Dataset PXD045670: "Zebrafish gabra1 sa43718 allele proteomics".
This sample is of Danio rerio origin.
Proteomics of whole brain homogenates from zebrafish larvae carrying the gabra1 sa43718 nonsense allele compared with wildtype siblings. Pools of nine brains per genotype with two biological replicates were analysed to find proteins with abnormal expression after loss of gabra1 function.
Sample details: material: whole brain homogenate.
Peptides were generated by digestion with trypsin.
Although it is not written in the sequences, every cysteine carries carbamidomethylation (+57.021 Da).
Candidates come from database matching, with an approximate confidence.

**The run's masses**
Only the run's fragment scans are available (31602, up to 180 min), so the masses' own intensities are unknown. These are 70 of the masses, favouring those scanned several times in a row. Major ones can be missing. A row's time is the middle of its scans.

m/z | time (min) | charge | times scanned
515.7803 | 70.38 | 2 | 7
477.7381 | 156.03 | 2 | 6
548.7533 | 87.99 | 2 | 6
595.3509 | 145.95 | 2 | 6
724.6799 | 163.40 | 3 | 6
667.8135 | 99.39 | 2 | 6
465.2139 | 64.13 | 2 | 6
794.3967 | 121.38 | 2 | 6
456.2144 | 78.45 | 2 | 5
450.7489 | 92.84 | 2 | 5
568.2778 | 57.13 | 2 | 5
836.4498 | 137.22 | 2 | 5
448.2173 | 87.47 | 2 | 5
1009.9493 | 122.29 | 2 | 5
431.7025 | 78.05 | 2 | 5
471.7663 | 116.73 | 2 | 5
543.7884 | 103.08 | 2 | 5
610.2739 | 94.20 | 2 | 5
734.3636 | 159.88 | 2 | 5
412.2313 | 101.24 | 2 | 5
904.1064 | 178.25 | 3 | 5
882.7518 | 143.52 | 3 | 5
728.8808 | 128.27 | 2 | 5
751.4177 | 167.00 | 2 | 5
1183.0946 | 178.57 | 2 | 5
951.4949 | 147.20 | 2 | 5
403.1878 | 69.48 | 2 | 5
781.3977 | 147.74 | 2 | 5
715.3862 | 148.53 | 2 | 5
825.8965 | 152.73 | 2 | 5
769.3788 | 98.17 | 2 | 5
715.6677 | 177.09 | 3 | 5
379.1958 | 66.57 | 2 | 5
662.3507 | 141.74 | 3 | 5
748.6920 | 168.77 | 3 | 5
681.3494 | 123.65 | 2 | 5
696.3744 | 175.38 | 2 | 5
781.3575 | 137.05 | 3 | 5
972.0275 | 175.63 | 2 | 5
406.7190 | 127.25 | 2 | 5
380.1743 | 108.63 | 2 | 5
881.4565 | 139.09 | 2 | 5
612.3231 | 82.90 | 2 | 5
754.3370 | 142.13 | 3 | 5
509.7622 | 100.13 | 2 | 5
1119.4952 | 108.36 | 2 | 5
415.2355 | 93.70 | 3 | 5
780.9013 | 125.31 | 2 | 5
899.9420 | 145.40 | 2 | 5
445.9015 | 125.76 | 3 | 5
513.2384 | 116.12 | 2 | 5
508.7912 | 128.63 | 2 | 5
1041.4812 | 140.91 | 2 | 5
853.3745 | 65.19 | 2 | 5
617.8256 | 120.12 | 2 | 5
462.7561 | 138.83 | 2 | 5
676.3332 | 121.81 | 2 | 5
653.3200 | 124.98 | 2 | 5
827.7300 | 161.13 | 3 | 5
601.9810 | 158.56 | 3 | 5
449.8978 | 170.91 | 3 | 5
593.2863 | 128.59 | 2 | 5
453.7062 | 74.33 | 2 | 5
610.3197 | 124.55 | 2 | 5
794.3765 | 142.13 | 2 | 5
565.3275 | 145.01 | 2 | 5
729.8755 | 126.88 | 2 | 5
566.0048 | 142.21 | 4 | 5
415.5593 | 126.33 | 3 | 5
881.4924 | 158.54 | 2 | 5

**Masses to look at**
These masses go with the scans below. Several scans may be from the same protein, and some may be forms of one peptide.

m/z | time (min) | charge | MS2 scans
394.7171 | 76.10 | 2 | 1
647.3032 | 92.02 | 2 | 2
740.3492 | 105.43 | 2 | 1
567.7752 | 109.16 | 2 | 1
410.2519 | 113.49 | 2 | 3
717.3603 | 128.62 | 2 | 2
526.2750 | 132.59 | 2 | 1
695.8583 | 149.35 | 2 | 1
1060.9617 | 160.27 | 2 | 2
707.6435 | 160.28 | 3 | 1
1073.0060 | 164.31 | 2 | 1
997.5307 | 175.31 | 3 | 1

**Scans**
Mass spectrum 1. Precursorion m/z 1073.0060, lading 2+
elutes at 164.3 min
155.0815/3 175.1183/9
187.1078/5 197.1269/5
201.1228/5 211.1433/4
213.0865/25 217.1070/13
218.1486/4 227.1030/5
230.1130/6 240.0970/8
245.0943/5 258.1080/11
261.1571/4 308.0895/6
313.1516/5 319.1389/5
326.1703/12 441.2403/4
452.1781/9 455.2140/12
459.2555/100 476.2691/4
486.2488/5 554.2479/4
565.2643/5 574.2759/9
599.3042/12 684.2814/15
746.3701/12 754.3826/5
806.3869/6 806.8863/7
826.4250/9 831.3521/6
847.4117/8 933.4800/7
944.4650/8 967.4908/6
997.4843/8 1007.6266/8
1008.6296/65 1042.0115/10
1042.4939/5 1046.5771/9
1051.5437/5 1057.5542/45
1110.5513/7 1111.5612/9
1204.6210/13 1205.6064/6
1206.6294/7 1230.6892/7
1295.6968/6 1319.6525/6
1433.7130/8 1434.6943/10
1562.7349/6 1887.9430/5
ID: EQPDLENDFPLTTADPGSAK
P(correct): 0.99
Peak labels: y5 = 459.26; y11 = 1057.55; int(PD) = 213.09; int(PDLEND) = 684.28; y12 = 1204.62; y8 = 746.37; int(PDL) = 326.17; int(PLTTAD) = 599.30; int(PDLE) = 455.21; b2 = 258.11; b4-H2O = 452.18; y6 = 574.28; y9 = 847.41; y14 = 1433.71; b2-H2O = 240.10; y18++ = 944.47; a2 = 230.11; y15 = 1562.73; y13 = 1319.65; int(PGSA) = 313.15; b5-H2O = 565.26; y2-NH3 = 201.12; y2 = 218.15; y5-H2O = 441.24; int(PL) = 211.14; int(PG) = 155.08

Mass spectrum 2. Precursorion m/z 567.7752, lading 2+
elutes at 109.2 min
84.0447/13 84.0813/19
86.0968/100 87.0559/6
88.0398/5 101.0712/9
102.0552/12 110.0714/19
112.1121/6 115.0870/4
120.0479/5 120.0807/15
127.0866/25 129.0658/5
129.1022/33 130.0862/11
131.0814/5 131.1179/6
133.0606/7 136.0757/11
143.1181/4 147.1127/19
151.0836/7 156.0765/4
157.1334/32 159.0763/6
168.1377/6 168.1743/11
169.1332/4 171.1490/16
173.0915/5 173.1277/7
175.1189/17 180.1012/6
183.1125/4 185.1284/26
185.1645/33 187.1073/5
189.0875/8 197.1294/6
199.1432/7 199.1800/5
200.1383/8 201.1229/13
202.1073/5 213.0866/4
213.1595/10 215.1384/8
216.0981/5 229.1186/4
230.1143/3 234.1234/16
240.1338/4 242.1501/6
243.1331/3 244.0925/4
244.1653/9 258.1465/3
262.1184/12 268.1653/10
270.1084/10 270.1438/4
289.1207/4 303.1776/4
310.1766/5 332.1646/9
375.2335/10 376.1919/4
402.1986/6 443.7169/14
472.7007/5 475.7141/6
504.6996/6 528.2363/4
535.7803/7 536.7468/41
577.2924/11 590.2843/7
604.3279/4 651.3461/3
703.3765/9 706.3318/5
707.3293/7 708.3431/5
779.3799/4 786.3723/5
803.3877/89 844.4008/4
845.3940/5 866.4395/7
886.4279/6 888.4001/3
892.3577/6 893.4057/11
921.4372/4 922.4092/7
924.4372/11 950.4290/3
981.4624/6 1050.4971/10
ID: ALM[+15.9949]PESDLSR
P(correct): 0.99
Peak labels: Imm-L/I = 86.10; y7 = 803.39; a2 = 157.13; b2 = 185.13; y1 = 175.12; y8-CH4SO++ = 443.72; Imm-E-H2O = 84.04; Imm-E = 102.06; y5 = 577.29; y3 = 375.23; b3-CH4SO = 268.17; b3 = 332.16; prec-CH4SO++ = 535.78; y7++ = 402.20; y8-CH4SO = 886.43; y8++ = 475.71; y6 = 706.33; Imm-D = 88.04; y7-NH3 = 786.37; y8 = 950.43

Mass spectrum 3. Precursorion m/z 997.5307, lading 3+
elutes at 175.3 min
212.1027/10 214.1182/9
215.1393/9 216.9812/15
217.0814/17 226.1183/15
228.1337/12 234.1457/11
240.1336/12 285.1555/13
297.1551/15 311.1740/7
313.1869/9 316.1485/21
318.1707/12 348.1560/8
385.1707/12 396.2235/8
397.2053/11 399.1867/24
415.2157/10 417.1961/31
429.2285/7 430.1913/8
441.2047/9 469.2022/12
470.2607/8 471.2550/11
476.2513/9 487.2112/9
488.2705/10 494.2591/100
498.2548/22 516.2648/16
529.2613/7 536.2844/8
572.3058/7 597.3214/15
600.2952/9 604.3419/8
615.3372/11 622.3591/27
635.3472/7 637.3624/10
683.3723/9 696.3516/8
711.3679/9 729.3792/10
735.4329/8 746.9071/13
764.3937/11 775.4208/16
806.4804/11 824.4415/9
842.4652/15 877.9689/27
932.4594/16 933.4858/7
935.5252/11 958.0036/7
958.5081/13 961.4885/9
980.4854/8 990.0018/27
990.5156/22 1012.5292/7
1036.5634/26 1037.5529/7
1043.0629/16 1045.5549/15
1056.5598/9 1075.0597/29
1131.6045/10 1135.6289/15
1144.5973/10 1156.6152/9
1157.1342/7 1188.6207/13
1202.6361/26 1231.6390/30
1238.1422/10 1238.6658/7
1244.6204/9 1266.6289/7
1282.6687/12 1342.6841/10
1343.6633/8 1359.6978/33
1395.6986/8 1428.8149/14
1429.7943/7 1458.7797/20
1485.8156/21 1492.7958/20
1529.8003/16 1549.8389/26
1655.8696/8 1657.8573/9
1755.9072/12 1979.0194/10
ID: SITDVVNIGIGGSDLGPLM[+15.9949]VTEALKPYSK
P(correct): 0.98
Peak labels: y4 = 494.26; b4 = 417.20; y21++ = 1075.06; y19++ = 990.00; y5 = 622.36; y9 = 1036.56; y14 = 1549.84; b4-H2O = 399.19; b5-H2O = 498.25; int(TDV) = 316.15; y13 = 1492.80; int(TD) = 217.08; y21-CH4SO++ = 1043.06; y14++ = 775.42; b5 = 516.26; b8 = 842.47; b6-H2O = 597.32; y10 = 1135.63; y13-CH4SO = 1428.81; int(NIG) = 285.16; y23++ = 1188.62; y19-CH4SO++ isotope = 958.51; y13++ = 746.91; y11 = 1282.67; int(NI) = 228.13; y8 = 935.53; y7 = 806.48; y2 = 234.15; b6 = 615.34; y3 = 397.21; y22++ = 1131.60; int(TDVV) = 415.22; a5 = 488.27; b7 = 729.38; y19 = 1979.02; y24++ = 1238.14; int(VVN) = 313.19; b7-H2O = 711.37; int(IT) = 215.14; y4-H2O = 476.25; int(VN) = 214.12; y18++ = 961.49; b8-H2O = 824.44; int(M[+15.9949]VT) = 348.16; y5-H2O = 604.34; y6 = 735.43; y19-CH4SO++ = 958.00; y20-H2O++ = 1037.55

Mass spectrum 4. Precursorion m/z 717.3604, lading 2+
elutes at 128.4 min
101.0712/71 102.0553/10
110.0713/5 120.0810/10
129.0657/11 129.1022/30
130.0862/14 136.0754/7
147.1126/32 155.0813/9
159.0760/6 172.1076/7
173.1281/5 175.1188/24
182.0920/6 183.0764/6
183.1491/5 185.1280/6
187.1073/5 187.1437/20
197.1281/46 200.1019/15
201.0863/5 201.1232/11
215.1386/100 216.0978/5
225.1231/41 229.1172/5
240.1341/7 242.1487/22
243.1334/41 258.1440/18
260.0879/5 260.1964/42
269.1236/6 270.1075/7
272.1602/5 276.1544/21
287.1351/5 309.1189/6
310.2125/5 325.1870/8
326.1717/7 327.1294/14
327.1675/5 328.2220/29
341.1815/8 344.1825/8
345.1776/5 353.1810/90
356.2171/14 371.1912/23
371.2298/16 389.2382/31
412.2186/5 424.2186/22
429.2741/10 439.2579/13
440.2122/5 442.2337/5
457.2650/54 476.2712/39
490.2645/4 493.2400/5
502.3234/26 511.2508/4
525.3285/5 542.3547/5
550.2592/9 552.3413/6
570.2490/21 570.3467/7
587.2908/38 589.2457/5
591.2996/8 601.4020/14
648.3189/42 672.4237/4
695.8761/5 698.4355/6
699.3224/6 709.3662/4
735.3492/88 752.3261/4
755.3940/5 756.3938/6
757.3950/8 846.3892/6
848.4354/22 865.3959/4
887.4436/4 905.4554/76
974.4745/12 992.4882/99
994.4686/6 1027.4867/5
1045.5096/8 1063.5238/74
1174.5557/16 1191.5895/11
ID: ELQASGLSGDSLEK
P(correct): 0.99
Peak labels: a2 = 215.14; y10 = 992.49; b3-H2O = 353.18; y7 = 735.35; y9 = 905.46; y11 = 1063.52; Imm-Q = 101.07; y6 = 648.32; b2 = 243.13; b2-H2O = 225.12; y4 = 476.27; y12-H2O++ = 587.29; y1 = 147.11; y3 = 389.24; y1-H2O = 129.10; b3 = 371.19; int(LQ) = 242.15; b4-H2O = 424.22; y8 = 848.44; y2 = 276.15; y2-H2O = 258.14; y12-NH3 = 1174.56; y3-H2O = 371.23; int(QA) = 200.10; y1-NH3 = 130.09; y10-H2O = 974.47; int(LS) = 201.12; y12 = 1191.59; a1 = 102.06; y11-H2O = 1045.51; y5 = 591.30; int(QA-CO) = 172.11; int(QAS-H2O) = 269.12; int(AS) = 159.08; int(QAS) = 287.14; int(ASG) = 216.10; int(SGD) = 260.09; int(SGLS) = 345.18; int(LS-CO) = 173.13; b4 = 442.23; b5-H2O = 511.25; y9-H2O = 887.44

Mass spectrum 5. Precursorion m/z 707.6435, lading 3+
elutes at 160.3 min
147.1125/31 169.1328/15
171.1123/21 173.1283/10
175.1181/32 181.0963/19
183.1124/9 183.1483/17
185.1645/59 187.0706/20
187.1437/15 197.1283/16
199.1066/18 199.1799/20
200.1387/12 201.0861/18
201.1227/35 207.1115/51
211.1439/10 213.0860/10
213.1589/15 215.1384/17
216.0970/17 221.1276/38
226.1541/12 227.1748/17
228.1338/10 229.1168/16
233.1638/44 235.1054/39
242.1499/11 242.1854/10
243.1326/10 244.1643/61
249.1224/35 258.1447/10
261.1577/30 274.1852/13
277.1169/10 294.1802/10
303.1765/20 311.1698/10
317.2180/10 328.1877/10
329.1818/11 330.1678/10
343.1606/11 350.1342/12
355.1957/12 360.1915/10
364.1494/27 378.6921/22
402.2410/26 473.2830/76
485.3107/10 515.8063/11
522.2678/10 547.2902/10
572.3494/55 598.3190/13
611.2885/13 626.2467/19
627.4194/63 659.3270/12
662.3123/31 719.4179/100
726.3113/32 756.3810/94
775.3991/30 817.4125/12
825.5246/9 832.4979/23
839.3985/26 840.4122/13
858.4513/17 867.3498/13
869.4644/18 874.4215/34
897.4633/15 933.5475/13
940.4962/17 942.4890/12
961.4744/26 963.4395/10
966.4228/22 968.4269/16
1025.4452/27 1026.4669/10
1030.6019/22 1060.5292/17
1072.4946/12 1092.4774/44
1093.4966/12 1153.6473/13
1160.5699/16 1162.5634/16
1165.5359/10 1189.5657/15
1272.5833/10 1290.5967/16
ID: YAEFDLNDQGEIDM[+15.9949]M[+15.9949]GLK
P(correct): 0.90
Peak labels: a2 = 207.11; b2 = 235.11; y6 = 726.31; y6-CH4SO = 662.31; y1 = 147.11; y7-CH4SO = 775.40; b3 = 364.15; y9 = 1025.45; y7 = 839.40; b5 = 626.25; y8 = 968.43; y5 = 611.29; y3 = 317.22; y5-CH4SO = 547.29
Probable second peptide in the scan: IKAEYEGDGEPTIFVAVAGR, 3+, precursor 708.03. Ions: y1 = 175.12; b2 = 242.19; y3 = 303.18; y5 = 473.28; y6 = 572.35; y7 = 719.42; y8 = 832.50; y9 = 933.55; b9 = 963.44; y10 = 1030.60; b10 = 1092.48

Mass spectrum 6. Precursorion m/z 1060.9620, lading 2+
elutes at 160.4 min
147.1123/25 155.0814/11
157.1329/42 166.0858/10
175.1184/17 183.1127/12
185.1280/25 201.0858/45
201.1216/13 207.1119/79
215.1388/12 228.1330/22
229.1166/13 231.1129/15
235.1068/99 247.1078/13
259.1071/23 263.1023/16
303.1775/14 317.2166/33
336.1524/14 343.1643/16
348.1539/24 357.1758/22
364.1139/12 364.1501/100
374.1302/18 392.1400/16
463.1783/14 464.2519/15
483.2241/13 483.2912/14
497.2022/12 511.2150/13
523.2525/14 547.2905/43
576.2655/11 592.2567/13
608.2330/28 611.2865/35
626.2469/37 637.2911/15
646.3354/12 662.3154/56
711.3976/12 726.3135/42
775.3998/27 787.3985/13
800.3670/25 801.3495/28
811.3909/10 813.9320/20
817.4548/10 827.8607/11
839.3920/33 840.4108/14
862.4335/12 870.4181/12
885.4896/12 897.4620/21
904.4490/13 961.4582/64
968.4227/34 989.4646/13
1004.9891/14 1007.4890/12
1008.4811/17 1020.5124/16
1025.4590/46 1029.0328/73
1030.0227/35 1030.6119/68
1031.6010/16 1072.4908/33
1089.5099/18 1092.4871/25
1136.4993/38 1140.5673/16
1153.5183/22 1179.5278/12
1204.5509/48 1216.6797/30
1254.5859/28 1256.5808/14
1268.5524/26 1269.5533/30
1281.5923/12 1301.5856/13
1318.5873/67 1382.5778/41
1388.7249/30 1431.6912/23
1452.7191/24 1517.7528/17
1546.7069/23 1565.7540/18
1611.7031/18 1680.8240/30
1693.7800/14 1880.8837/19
The same neutral mass as scan 5, in a different charge state and at about the same time. Recurring here: that scan's b3, b5, y1, y3, y5, y6, y7 and y9.
ID: YAEFDLNDQGEIDM[+15.9949]M[+15.9949]GLK
P(correct): 0.99
Peak labels: b3 = 364.15; b2 = 235.11; a2 = 207.11; y12-CH4SO = 1318.59; y9-CH4SO = 961.46; y6-CH4SO = 662.32; y11-CH4SO = 1204.55; y9 = 1025.46; y5-CH4SO = 547.29; y6 = 726.31; y12 = 1382.58; y10-NH3 = 1136.50; b5 = 626.25; y5 = 611.29; y7 = 839.39; y3 = 317.22; y11 isotope = 1269.55; b5-H2O = 608.23; y7-CH4SO = 775.40; y11 = 1268.55; y1 = 147.11; int(AEF) = 348.15; y14-CH4SO = 1546.71; y10 = 1153.52; y4 = 464.25; int(AEFD) = 463.18; a3 = 336.15; a4 = 483.22; b4 = 511.22
Probable second peptide in the scan: IKAEYEGDGEPTIFVAVAGR, 2+, precursor 1061.55. Ions: y1 = 175.12; y3 = 303.18; b10 = 1092.49; y15 = 1517.75; y16 = 1680.82; y18 = 1880.88

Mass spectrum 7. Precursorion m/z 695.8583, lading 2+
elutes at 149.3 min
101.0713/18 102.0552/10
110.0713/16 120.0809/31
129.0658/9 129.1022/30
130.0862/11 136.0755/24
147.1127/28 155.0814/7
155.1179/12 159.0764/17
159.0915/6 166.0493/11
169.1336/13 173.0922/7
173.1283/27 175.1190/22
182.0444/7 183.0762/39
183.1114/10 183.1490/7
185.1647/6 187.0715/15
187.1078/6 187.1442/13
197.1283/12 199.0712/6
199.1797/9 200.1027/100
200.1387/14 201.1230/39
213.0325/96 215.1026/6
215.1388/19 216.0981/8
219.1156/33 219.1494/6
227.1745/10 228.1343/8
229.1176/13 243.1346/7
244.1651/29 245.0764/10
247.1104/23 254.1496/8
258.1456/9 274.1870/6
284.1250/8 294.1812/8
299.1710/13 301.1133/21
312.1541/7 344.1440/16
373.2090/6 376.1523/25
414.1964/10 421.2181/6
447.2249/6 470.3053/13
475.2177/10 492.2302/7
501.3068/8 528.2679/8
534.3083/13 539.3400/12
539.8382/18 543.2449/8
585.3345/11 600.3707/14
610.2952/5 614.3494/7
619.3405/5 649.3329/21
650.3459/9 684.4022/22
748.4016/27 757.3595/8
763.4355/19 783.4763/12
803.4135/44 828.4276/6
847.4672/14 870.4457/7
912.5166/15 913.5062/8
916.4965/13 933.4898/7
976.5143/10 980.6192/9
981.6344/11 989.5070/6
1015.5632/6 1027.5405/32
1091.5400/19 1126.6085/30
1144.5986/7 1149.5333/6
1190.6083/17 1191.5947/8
ID: M[+15.9949]VEVIPTLTDEK
P(correct): 0.99
Peak labels: y7 = 803.41; a2 = 219.12; y1-H2O = 129.10; y1 = 147.11; b3 = 376.15; b2 = 247.11; y8 = 916.50; y1-NH3 = 130.09; Imm-E = 102.06; b4 = 475.22; b2-CH4SO = 183.11; y2-H2O = 258.15; y10 = 1144.60; b3-CH4SO = 312.15; y4 = 492.23; a4 = 447.22; y9 = 1015.56

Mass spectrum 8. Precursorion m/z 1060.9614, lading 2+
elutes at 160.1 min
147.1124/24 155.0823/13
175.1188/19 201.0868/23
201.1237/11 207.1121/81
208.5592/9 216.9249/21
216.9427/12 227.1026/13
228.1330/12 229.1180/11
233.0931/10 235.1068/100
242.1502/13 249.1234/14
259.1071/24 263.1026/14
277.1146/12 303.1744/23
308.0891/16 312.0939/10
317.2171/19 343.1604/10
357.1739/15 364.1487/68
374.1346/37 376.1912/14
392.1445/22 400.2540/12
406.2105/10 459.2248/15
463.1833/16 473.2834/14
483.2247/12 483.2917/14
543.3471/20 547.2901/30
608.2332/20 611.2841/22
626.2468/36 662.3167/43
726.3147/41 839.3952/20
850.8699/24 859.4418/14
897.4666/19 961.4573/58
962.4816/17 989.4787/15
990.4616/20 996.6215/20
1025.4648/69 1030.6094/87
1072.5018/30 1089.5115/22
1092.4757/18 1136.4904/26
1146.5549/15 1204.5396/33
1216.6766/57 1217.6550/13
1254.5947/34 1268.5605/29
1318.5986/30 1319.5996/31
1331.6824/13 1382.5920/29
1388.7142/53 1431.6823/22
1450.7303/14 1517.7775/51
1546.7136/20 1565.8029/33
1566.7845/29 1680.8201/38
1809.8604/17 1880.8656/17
Same neutral mass as scan 5, in a different charge state and at about the same time. Recurring here: scan 5's b3, b5, y1, y3, y5, y6, y7 and y9.
ID: YAEFDLNDQGEIDM[+15.9949]M[+15.9949]GLK
P(correct): 0.99
Peak labels: b2 = 235.11; a2 = 207.11; y9 = 1025.46; b3 = 364.15; y9-CH4SO = 961.46; y6-CH4SO = 662.32; y6 = 726.31; int(EFD-H2O) = 374.13; b5 = 626.25; y12-CH4SO isotope = 1319.60; y12-CH4SO = 1318.60; y5-CH4SO = 547.29; y12 = 1382.59; y11 = 1268.56; y10-NH3 = 1136.49; y1 = 147.11; y5 = 611.28; int(EFD) = 392.14; y13-CH4SO = 1431.68; y7 = 839.40; b5-H2O = 608.23; y3 = 317.22; int(AEFD) = 463.18; y4-CH4SO = 400.25; int(DLN) = 343.16
Probable second peptide in the scan: IKAEYEGDGEPTIFVAVAGR, 2+, precursor 1061.55. Ions: y1 = 175.12; y3 = 303.17; y5 = 473.28; b10 = 1092.48; y14 = 1388.71; y16 = 1680.82; y17 = 1809.86

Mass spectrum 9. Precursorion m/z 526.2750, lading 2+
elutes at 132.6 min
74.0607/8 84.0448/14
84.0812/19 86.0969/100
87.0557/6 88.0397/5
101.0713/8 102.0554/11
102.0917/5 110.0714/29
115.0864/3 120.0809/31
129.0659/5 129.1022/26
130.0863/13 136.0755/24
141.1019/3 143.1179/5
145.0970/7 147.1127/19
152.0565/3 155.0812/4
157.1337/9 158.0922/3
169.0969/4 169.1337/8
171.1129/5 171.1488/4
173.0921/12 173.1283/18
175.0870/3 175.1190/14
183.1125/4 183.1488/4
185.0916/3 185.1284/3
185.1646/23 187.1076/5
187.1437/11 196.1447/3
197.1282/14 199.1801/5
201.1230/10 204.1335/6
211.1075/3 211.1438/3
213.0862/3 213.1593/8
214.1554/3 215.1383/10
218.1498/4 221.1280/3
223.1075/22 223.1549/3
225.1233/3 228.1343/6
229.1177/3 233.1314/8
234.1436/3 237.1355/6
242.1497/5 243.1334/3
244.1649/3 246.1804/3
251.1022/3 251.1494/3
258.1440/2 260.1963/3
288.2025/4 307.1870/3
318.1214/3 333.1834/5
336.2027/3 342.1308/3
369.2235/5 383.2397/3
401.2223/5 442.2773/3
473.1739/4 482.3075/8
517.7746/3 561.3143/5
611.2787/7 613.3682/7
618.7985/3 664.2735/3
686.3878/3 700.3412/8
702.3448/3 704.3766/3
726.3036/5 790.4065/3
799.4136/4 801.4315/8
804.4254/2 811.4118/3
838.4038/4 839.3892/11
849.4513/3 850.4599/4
ID: LVLDYDSAR
P(correct): 0.80
Peak labels: Imm-L/I = 86.10; Imm-Y = 136.08; a2 = 185.16; y1 = 175.12; y7 = 839.39; b2 = 213.16; y5 = 611.28; y6 = 726.30; Imm-D = 88.04; y1-NH3 = 158.09

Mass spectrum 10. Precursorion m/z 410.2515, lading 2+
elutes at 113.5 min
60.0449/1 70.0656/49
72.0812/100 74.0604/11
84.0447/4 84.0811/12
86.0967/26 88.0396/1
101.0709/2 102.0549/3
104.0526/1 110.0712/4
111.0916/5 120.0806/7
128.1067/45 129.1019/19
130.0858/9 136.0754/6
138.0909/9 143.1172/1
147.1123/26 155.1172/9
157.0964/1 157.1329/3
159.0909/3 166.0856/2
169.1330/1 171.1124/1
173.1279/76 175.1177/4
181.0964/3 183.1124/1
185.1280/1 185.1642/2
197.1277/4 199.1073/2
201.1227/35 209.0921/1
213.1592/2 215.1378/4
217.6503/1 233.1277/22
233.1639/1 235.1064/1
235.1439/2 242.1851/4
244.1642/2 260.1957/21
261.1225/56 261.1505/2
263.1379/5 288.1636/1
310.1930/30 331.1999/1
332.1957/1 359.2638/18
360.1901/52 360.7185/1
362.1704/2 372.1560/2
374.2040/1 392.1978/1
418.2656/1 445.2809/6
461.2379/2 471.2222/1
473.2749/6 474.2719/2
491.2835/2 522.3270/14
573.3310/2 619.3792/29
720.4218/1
ID: VTPYVLK
P(correct): 0.99
Peak labels: Imm-V = 72.08; a2 = 173.13; int(PY) = 261.12; int(PYV) = 360.19; Imm-P = 70.07; b2 = 201.12; y5++ = 310.19; y5 = 619.38; Imm-L/I = 86.10; y1 = 147.11; int(PY-CO) = 233.13; y2 = 260.20; y1-H2O = 129.10; y3 = 359.26; y4 = 522.33; Imm-K-NH3 = 84.08; Imm-T = 74.06; y1-NH3 = 130.09; Imm-Y = 136.08; int(PYVL) = 473.27; int(YV) = 263.14; y2-H2O = 242.19; int(TP-H2O) = 181.10; int(VL-CO) = 185.16; int(YV-CO) = 235.14; int(TPY) = 362.17; b4 = 461.24; int(TP) = 199.11; int(VL) = 213.16; int(TP-CO) = 171.11; b2-H2O = 183.11; y6++ = 360.72; y6 = 720.42

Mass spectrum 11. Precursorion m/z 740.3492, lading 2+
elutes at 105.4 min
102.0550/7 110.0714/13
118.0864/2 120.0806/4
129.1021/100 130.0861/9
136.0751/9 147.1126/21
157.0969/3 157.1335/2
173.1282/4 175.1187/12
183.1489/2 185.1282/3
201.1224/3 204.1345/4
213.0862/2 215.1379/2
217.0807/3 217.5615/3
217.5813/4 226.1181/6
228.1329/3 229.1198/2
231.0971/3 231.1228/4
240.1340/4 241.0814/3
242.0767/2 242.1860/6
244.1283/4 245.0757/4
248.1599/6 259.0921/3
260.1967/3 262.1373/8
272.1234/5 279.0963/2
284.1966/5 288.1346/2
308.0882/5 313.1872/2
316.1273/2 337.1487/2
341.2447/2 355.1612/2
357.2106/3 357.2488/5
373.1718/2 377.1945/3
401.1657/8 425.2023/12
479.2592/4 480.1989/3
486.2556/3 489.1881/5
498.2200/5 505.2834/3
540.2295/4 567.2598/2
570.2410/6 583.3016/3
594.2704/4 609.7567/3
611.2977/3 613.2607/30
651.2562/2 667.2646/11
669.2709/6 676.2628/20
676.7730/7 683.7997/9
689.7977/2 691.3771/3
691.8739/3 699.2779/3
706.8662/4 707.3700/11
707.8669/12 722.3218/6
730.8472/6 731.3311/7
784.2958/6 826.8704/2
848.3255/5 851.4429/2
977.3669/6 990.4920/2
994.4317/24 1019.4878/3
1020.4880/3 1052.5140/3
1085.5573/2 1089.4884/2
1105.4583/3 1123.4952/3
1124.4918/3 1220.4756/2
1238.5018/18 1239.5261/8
ID: IKDEPIDEDYDK
P(correct): 0.99
Peak labels: y1-H2O = 129.10; y8 = 994.43; y1 = 147.11; y10 = 1238.50; y3 = 425.20; y1-NH3 = 130.09; y11++ = 683.80; Imm-Y = 136.08; y2 = 262.14; prec-H2O++ = 731.33; Imm-E = 102.06; y5 = 669.27; int(PIDED) = 570.24; b2 = 242.19; y6 = 784.30; y4 = 540.23; y2-H2O = 244.13; b3 = 357.21; b4 = 486.26; b5 = 583.30; y9-H2O = 1105.46; int(KDE) = 373.17; y5-H2O = 651.26; int(KDE-H2O) = 355.16

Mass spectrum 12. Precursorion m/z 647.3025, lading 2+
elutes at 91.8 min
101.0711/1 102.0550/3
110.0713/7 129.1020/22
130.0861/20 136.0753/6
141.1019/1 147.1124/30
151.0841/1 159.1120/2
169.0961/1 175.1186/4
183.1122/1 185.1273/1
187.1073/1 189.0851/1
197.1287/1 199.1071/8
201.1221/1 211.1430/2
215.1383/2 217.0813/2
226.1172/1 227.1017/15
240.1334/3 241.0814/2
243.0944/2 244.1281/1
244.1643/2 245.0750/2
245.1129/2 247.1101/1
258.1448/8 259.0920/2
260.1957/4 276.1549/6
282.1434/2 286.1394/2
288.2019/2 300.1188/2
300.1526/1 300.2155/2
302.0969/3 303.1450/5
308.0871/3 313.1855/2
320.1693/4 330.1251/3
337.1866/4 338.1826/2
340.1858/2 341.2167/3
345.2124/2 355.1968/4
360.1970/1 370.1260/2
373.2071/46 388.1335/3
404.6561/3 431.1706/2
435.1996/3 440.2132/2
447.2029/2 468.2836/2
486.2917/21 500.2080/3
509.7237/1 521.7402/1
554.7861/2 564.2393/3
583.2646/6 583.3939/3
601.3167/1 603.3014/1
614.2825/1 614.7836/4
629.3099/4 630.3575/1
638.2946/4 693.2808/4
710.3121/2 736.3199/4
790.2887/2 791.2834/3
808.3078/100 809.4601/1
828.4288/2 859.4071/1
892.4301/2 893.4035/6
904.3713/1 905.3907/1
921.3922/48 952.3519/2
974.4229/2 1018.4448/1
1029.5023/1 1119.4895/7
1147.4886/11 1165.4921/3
ID: YRDEEDLPEK
P(correct): 0.99
Peak labels: b6 = 808.31; b7 = 921.39; y3 = 373.21; y1 = 147.11; y1-H2O = 129.10; y4 = 486.29; y1-NH3 = 130.09; int(PE) = 227.10; b9 = 1147.49; int(PE-CO) = 199.11; y2-H2O = 258.14; a9 = 1119.49; y2 = 276.15; a7 = 893.40; Imm-Y = 136.08; b2-NH3 = 303.15; b5 = 693.28; prec-H2O++ = 638.29; y3-H2O = 355.20; b2 = 320.17; b6-NH3 = 791.28; b3 = 435.20; b4 = 564.24; Imm-E = 102.06; b6++ = 404.66; y8 = 974.42; int(DE-CO) = 217.08; int(EE) = 259.09; int(LPE) = 340.19; int(EE-H2O) = 241.08; int(LP) = 211.14; int(DE) = 245.08; y4-H2O = 468.28; b7-NH3 = 904.37; b8 = 1018.44; y7 = 859.41; y5 = 601.32; b8++ = 509.72

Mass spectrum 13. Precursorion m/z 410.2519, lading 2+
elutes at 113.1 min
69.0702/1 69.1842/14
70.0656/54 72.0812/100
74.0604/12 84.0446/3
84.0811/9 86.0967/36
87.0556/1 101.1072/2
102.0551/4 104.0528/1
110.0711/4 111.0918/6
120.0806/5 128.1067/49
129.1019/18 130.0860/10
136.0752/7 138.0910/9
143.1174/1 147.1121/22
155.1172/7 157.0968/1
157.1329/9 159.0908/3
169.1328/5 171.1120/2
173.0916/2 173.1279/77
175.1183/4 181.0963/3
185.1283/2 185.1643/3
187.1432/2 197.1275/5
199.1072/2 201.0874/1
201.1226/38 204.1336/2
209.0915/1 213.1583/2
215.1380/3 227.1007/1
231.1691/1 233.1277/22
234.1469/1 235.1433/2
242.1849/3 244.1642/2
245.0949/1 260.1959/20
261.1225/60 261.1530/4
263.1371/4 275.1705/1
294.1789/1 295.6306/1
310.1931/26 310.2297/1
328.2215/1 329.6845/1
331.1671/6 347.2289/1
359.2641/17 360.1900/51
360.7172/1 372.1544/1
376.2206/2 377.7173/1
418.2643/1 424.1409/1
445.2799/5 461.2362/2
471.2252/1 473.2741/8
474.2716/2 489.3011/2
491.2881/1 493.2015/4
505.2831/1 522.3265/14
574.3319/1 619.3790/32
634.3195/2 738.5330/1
The same precursor as scan 10 and at about the same time. Shared peaks include that scan's b4, y1, y2, y3, y4, y5, y5++ and y6++.
ID: VTPYVLK
P(correct): 0.99
Peak labels: Imm-V = 72.08; a2 = 173.13; int(PY) = 261.12; Imm-P = 70.07; int(PYV) = 360.19; b2 = 201.12; Imm-L/I = 86.10; y5 = 619.38; y5++ = 310.19; y1 = 147.11; int(PY-CO) = 233.13; y2 = 260.20; y1-H2O = 129.10; y3 = 359.26; y4 = 522.33; Imm-T = 74.06; y1-NH3 = 130.09; Imm-K-NH3 = 84.08; int(PYVL) = 473.27; Imm-Y = 136.08; int(YV) = 263.14; y2-H2O = 242.18; int(TP-H2O) = 181.10; int(VL-CO) = 185.16; int(TP-CO) = 171.11; int(TP) = 199.11; int(VL) = 213.16; b4 = 461.24; int(YV-CO) = 235.14; int(YVL) = 376.22; Imm-K = 101.11; y6++ = 360.72

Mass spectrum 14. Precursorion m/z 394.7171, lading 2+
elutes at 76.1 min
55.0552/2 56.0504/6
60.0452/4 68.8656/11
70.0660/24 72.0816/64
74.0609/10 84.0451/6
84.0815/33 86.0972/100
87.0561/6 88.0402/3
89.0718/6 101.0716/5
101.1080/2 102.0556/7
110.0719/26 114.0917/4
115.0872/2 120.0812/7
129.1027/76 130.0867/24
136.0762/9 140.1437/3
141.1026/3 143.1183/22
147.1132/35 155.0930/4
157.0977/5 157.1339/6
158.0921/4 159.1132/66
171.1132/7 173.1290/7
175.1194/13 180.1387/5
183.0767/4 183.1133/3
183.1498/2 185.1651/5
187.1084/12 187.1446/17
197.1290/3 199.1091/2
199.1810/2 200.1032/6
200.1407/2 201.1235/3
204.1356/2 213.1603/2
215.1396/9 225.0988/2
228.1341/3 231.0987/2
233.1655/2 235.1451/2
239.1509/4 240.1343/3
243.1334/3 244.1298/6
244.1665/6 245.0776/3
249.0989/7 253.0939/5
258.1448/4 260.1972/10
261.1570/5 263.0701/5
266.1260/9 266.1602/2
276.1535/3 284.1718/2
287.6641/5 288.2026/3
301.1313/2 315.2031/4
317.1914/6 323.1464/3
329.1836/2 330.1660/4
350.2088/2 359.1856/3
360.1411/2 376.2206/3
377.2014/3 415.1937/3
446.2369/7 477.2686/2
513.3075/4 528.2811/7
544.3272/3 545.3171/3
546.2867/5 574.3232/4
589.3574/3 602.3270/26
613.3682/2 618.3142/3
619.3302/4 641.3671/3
ID: SVGVEAAR
P(correct): 0.95
Peak labels: a2 = 159.11; Imm-V = 72.08; y6 = 602.33; y1 = 175.12; b2 = 187.11; Imm-E = 102.06; y4 = 446.24; y5-NH3 = 528.28; b3 = 244.13; Imm-E-H2O = 84.05; y3 = 317.19; a1 = 60.05; y1-NH3 = 158.09

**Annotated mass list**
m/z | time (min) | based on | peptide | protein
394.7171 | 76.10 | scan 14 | SVGVEAAR | gpia
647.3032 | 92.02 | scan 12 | YRDEEDLPEK | aif1l
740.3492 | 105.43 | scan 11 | IKDEPIDEDYDK | si:ch211-266o15.1
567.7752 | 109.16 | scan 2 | ALM[+15.9949]PESDLSR | si:ch211-266o15.1
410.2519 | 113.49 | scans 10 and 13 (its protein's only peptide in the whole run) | VTPYVLK | tomm5 (rests on one peptide)
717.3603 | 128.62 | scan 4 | ELQASGLSGDSLEK | gpia
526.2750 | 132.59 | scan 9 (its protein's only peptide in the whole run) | LVLDYDSAR (uncertain) | arhgap17a, if the peptide is right (rests on one peptide)
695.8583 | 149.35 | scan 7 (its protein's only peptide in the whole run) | M[+15.9949]VEVIPTLTDEK | tom1 (rests on one peptide)
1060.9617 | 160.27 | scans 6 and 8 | YAEFDLNDQGEIDM[+15.9949]M[+15.9949]GLK | aif1l
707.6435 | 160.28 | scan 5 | YAEFDLNDQGEIDM[+15.9949]M[+15.9949]GLK | aif1l
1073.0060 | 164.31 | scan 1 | EQPDLENDFPLTTADPGSAK | si:ch211-266o15.1
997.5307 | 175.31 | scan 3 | SITDVVNIGIGGSDLGPLM[+15.9949]VTEALKPYSK | gpia

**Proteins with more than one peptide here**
- Scans 1, 2 and 11: 3 peptides of Zinc finger MYM-type protein 4 isoform X1 (si:ch211-266o15.1, A0AC58HQT1). These scans cover residues 140-161 and 1083-1102 of its 1456 residues.
- Scans 3, 4 and 14: 3 peptides of Glucose-6-phosphate isomerase (gpia, A0A8M1PDD1). These scans cover residues 73-80, 147-175 and 447-460 of its 553 residues.
- Scans 5, 6, 8 and 12: 2 peptides of Allograft inflammatory factor 1-like (aif1l, Q6PBZ5). These scans cover residues 37-46 and 54-71 of its 148 residues.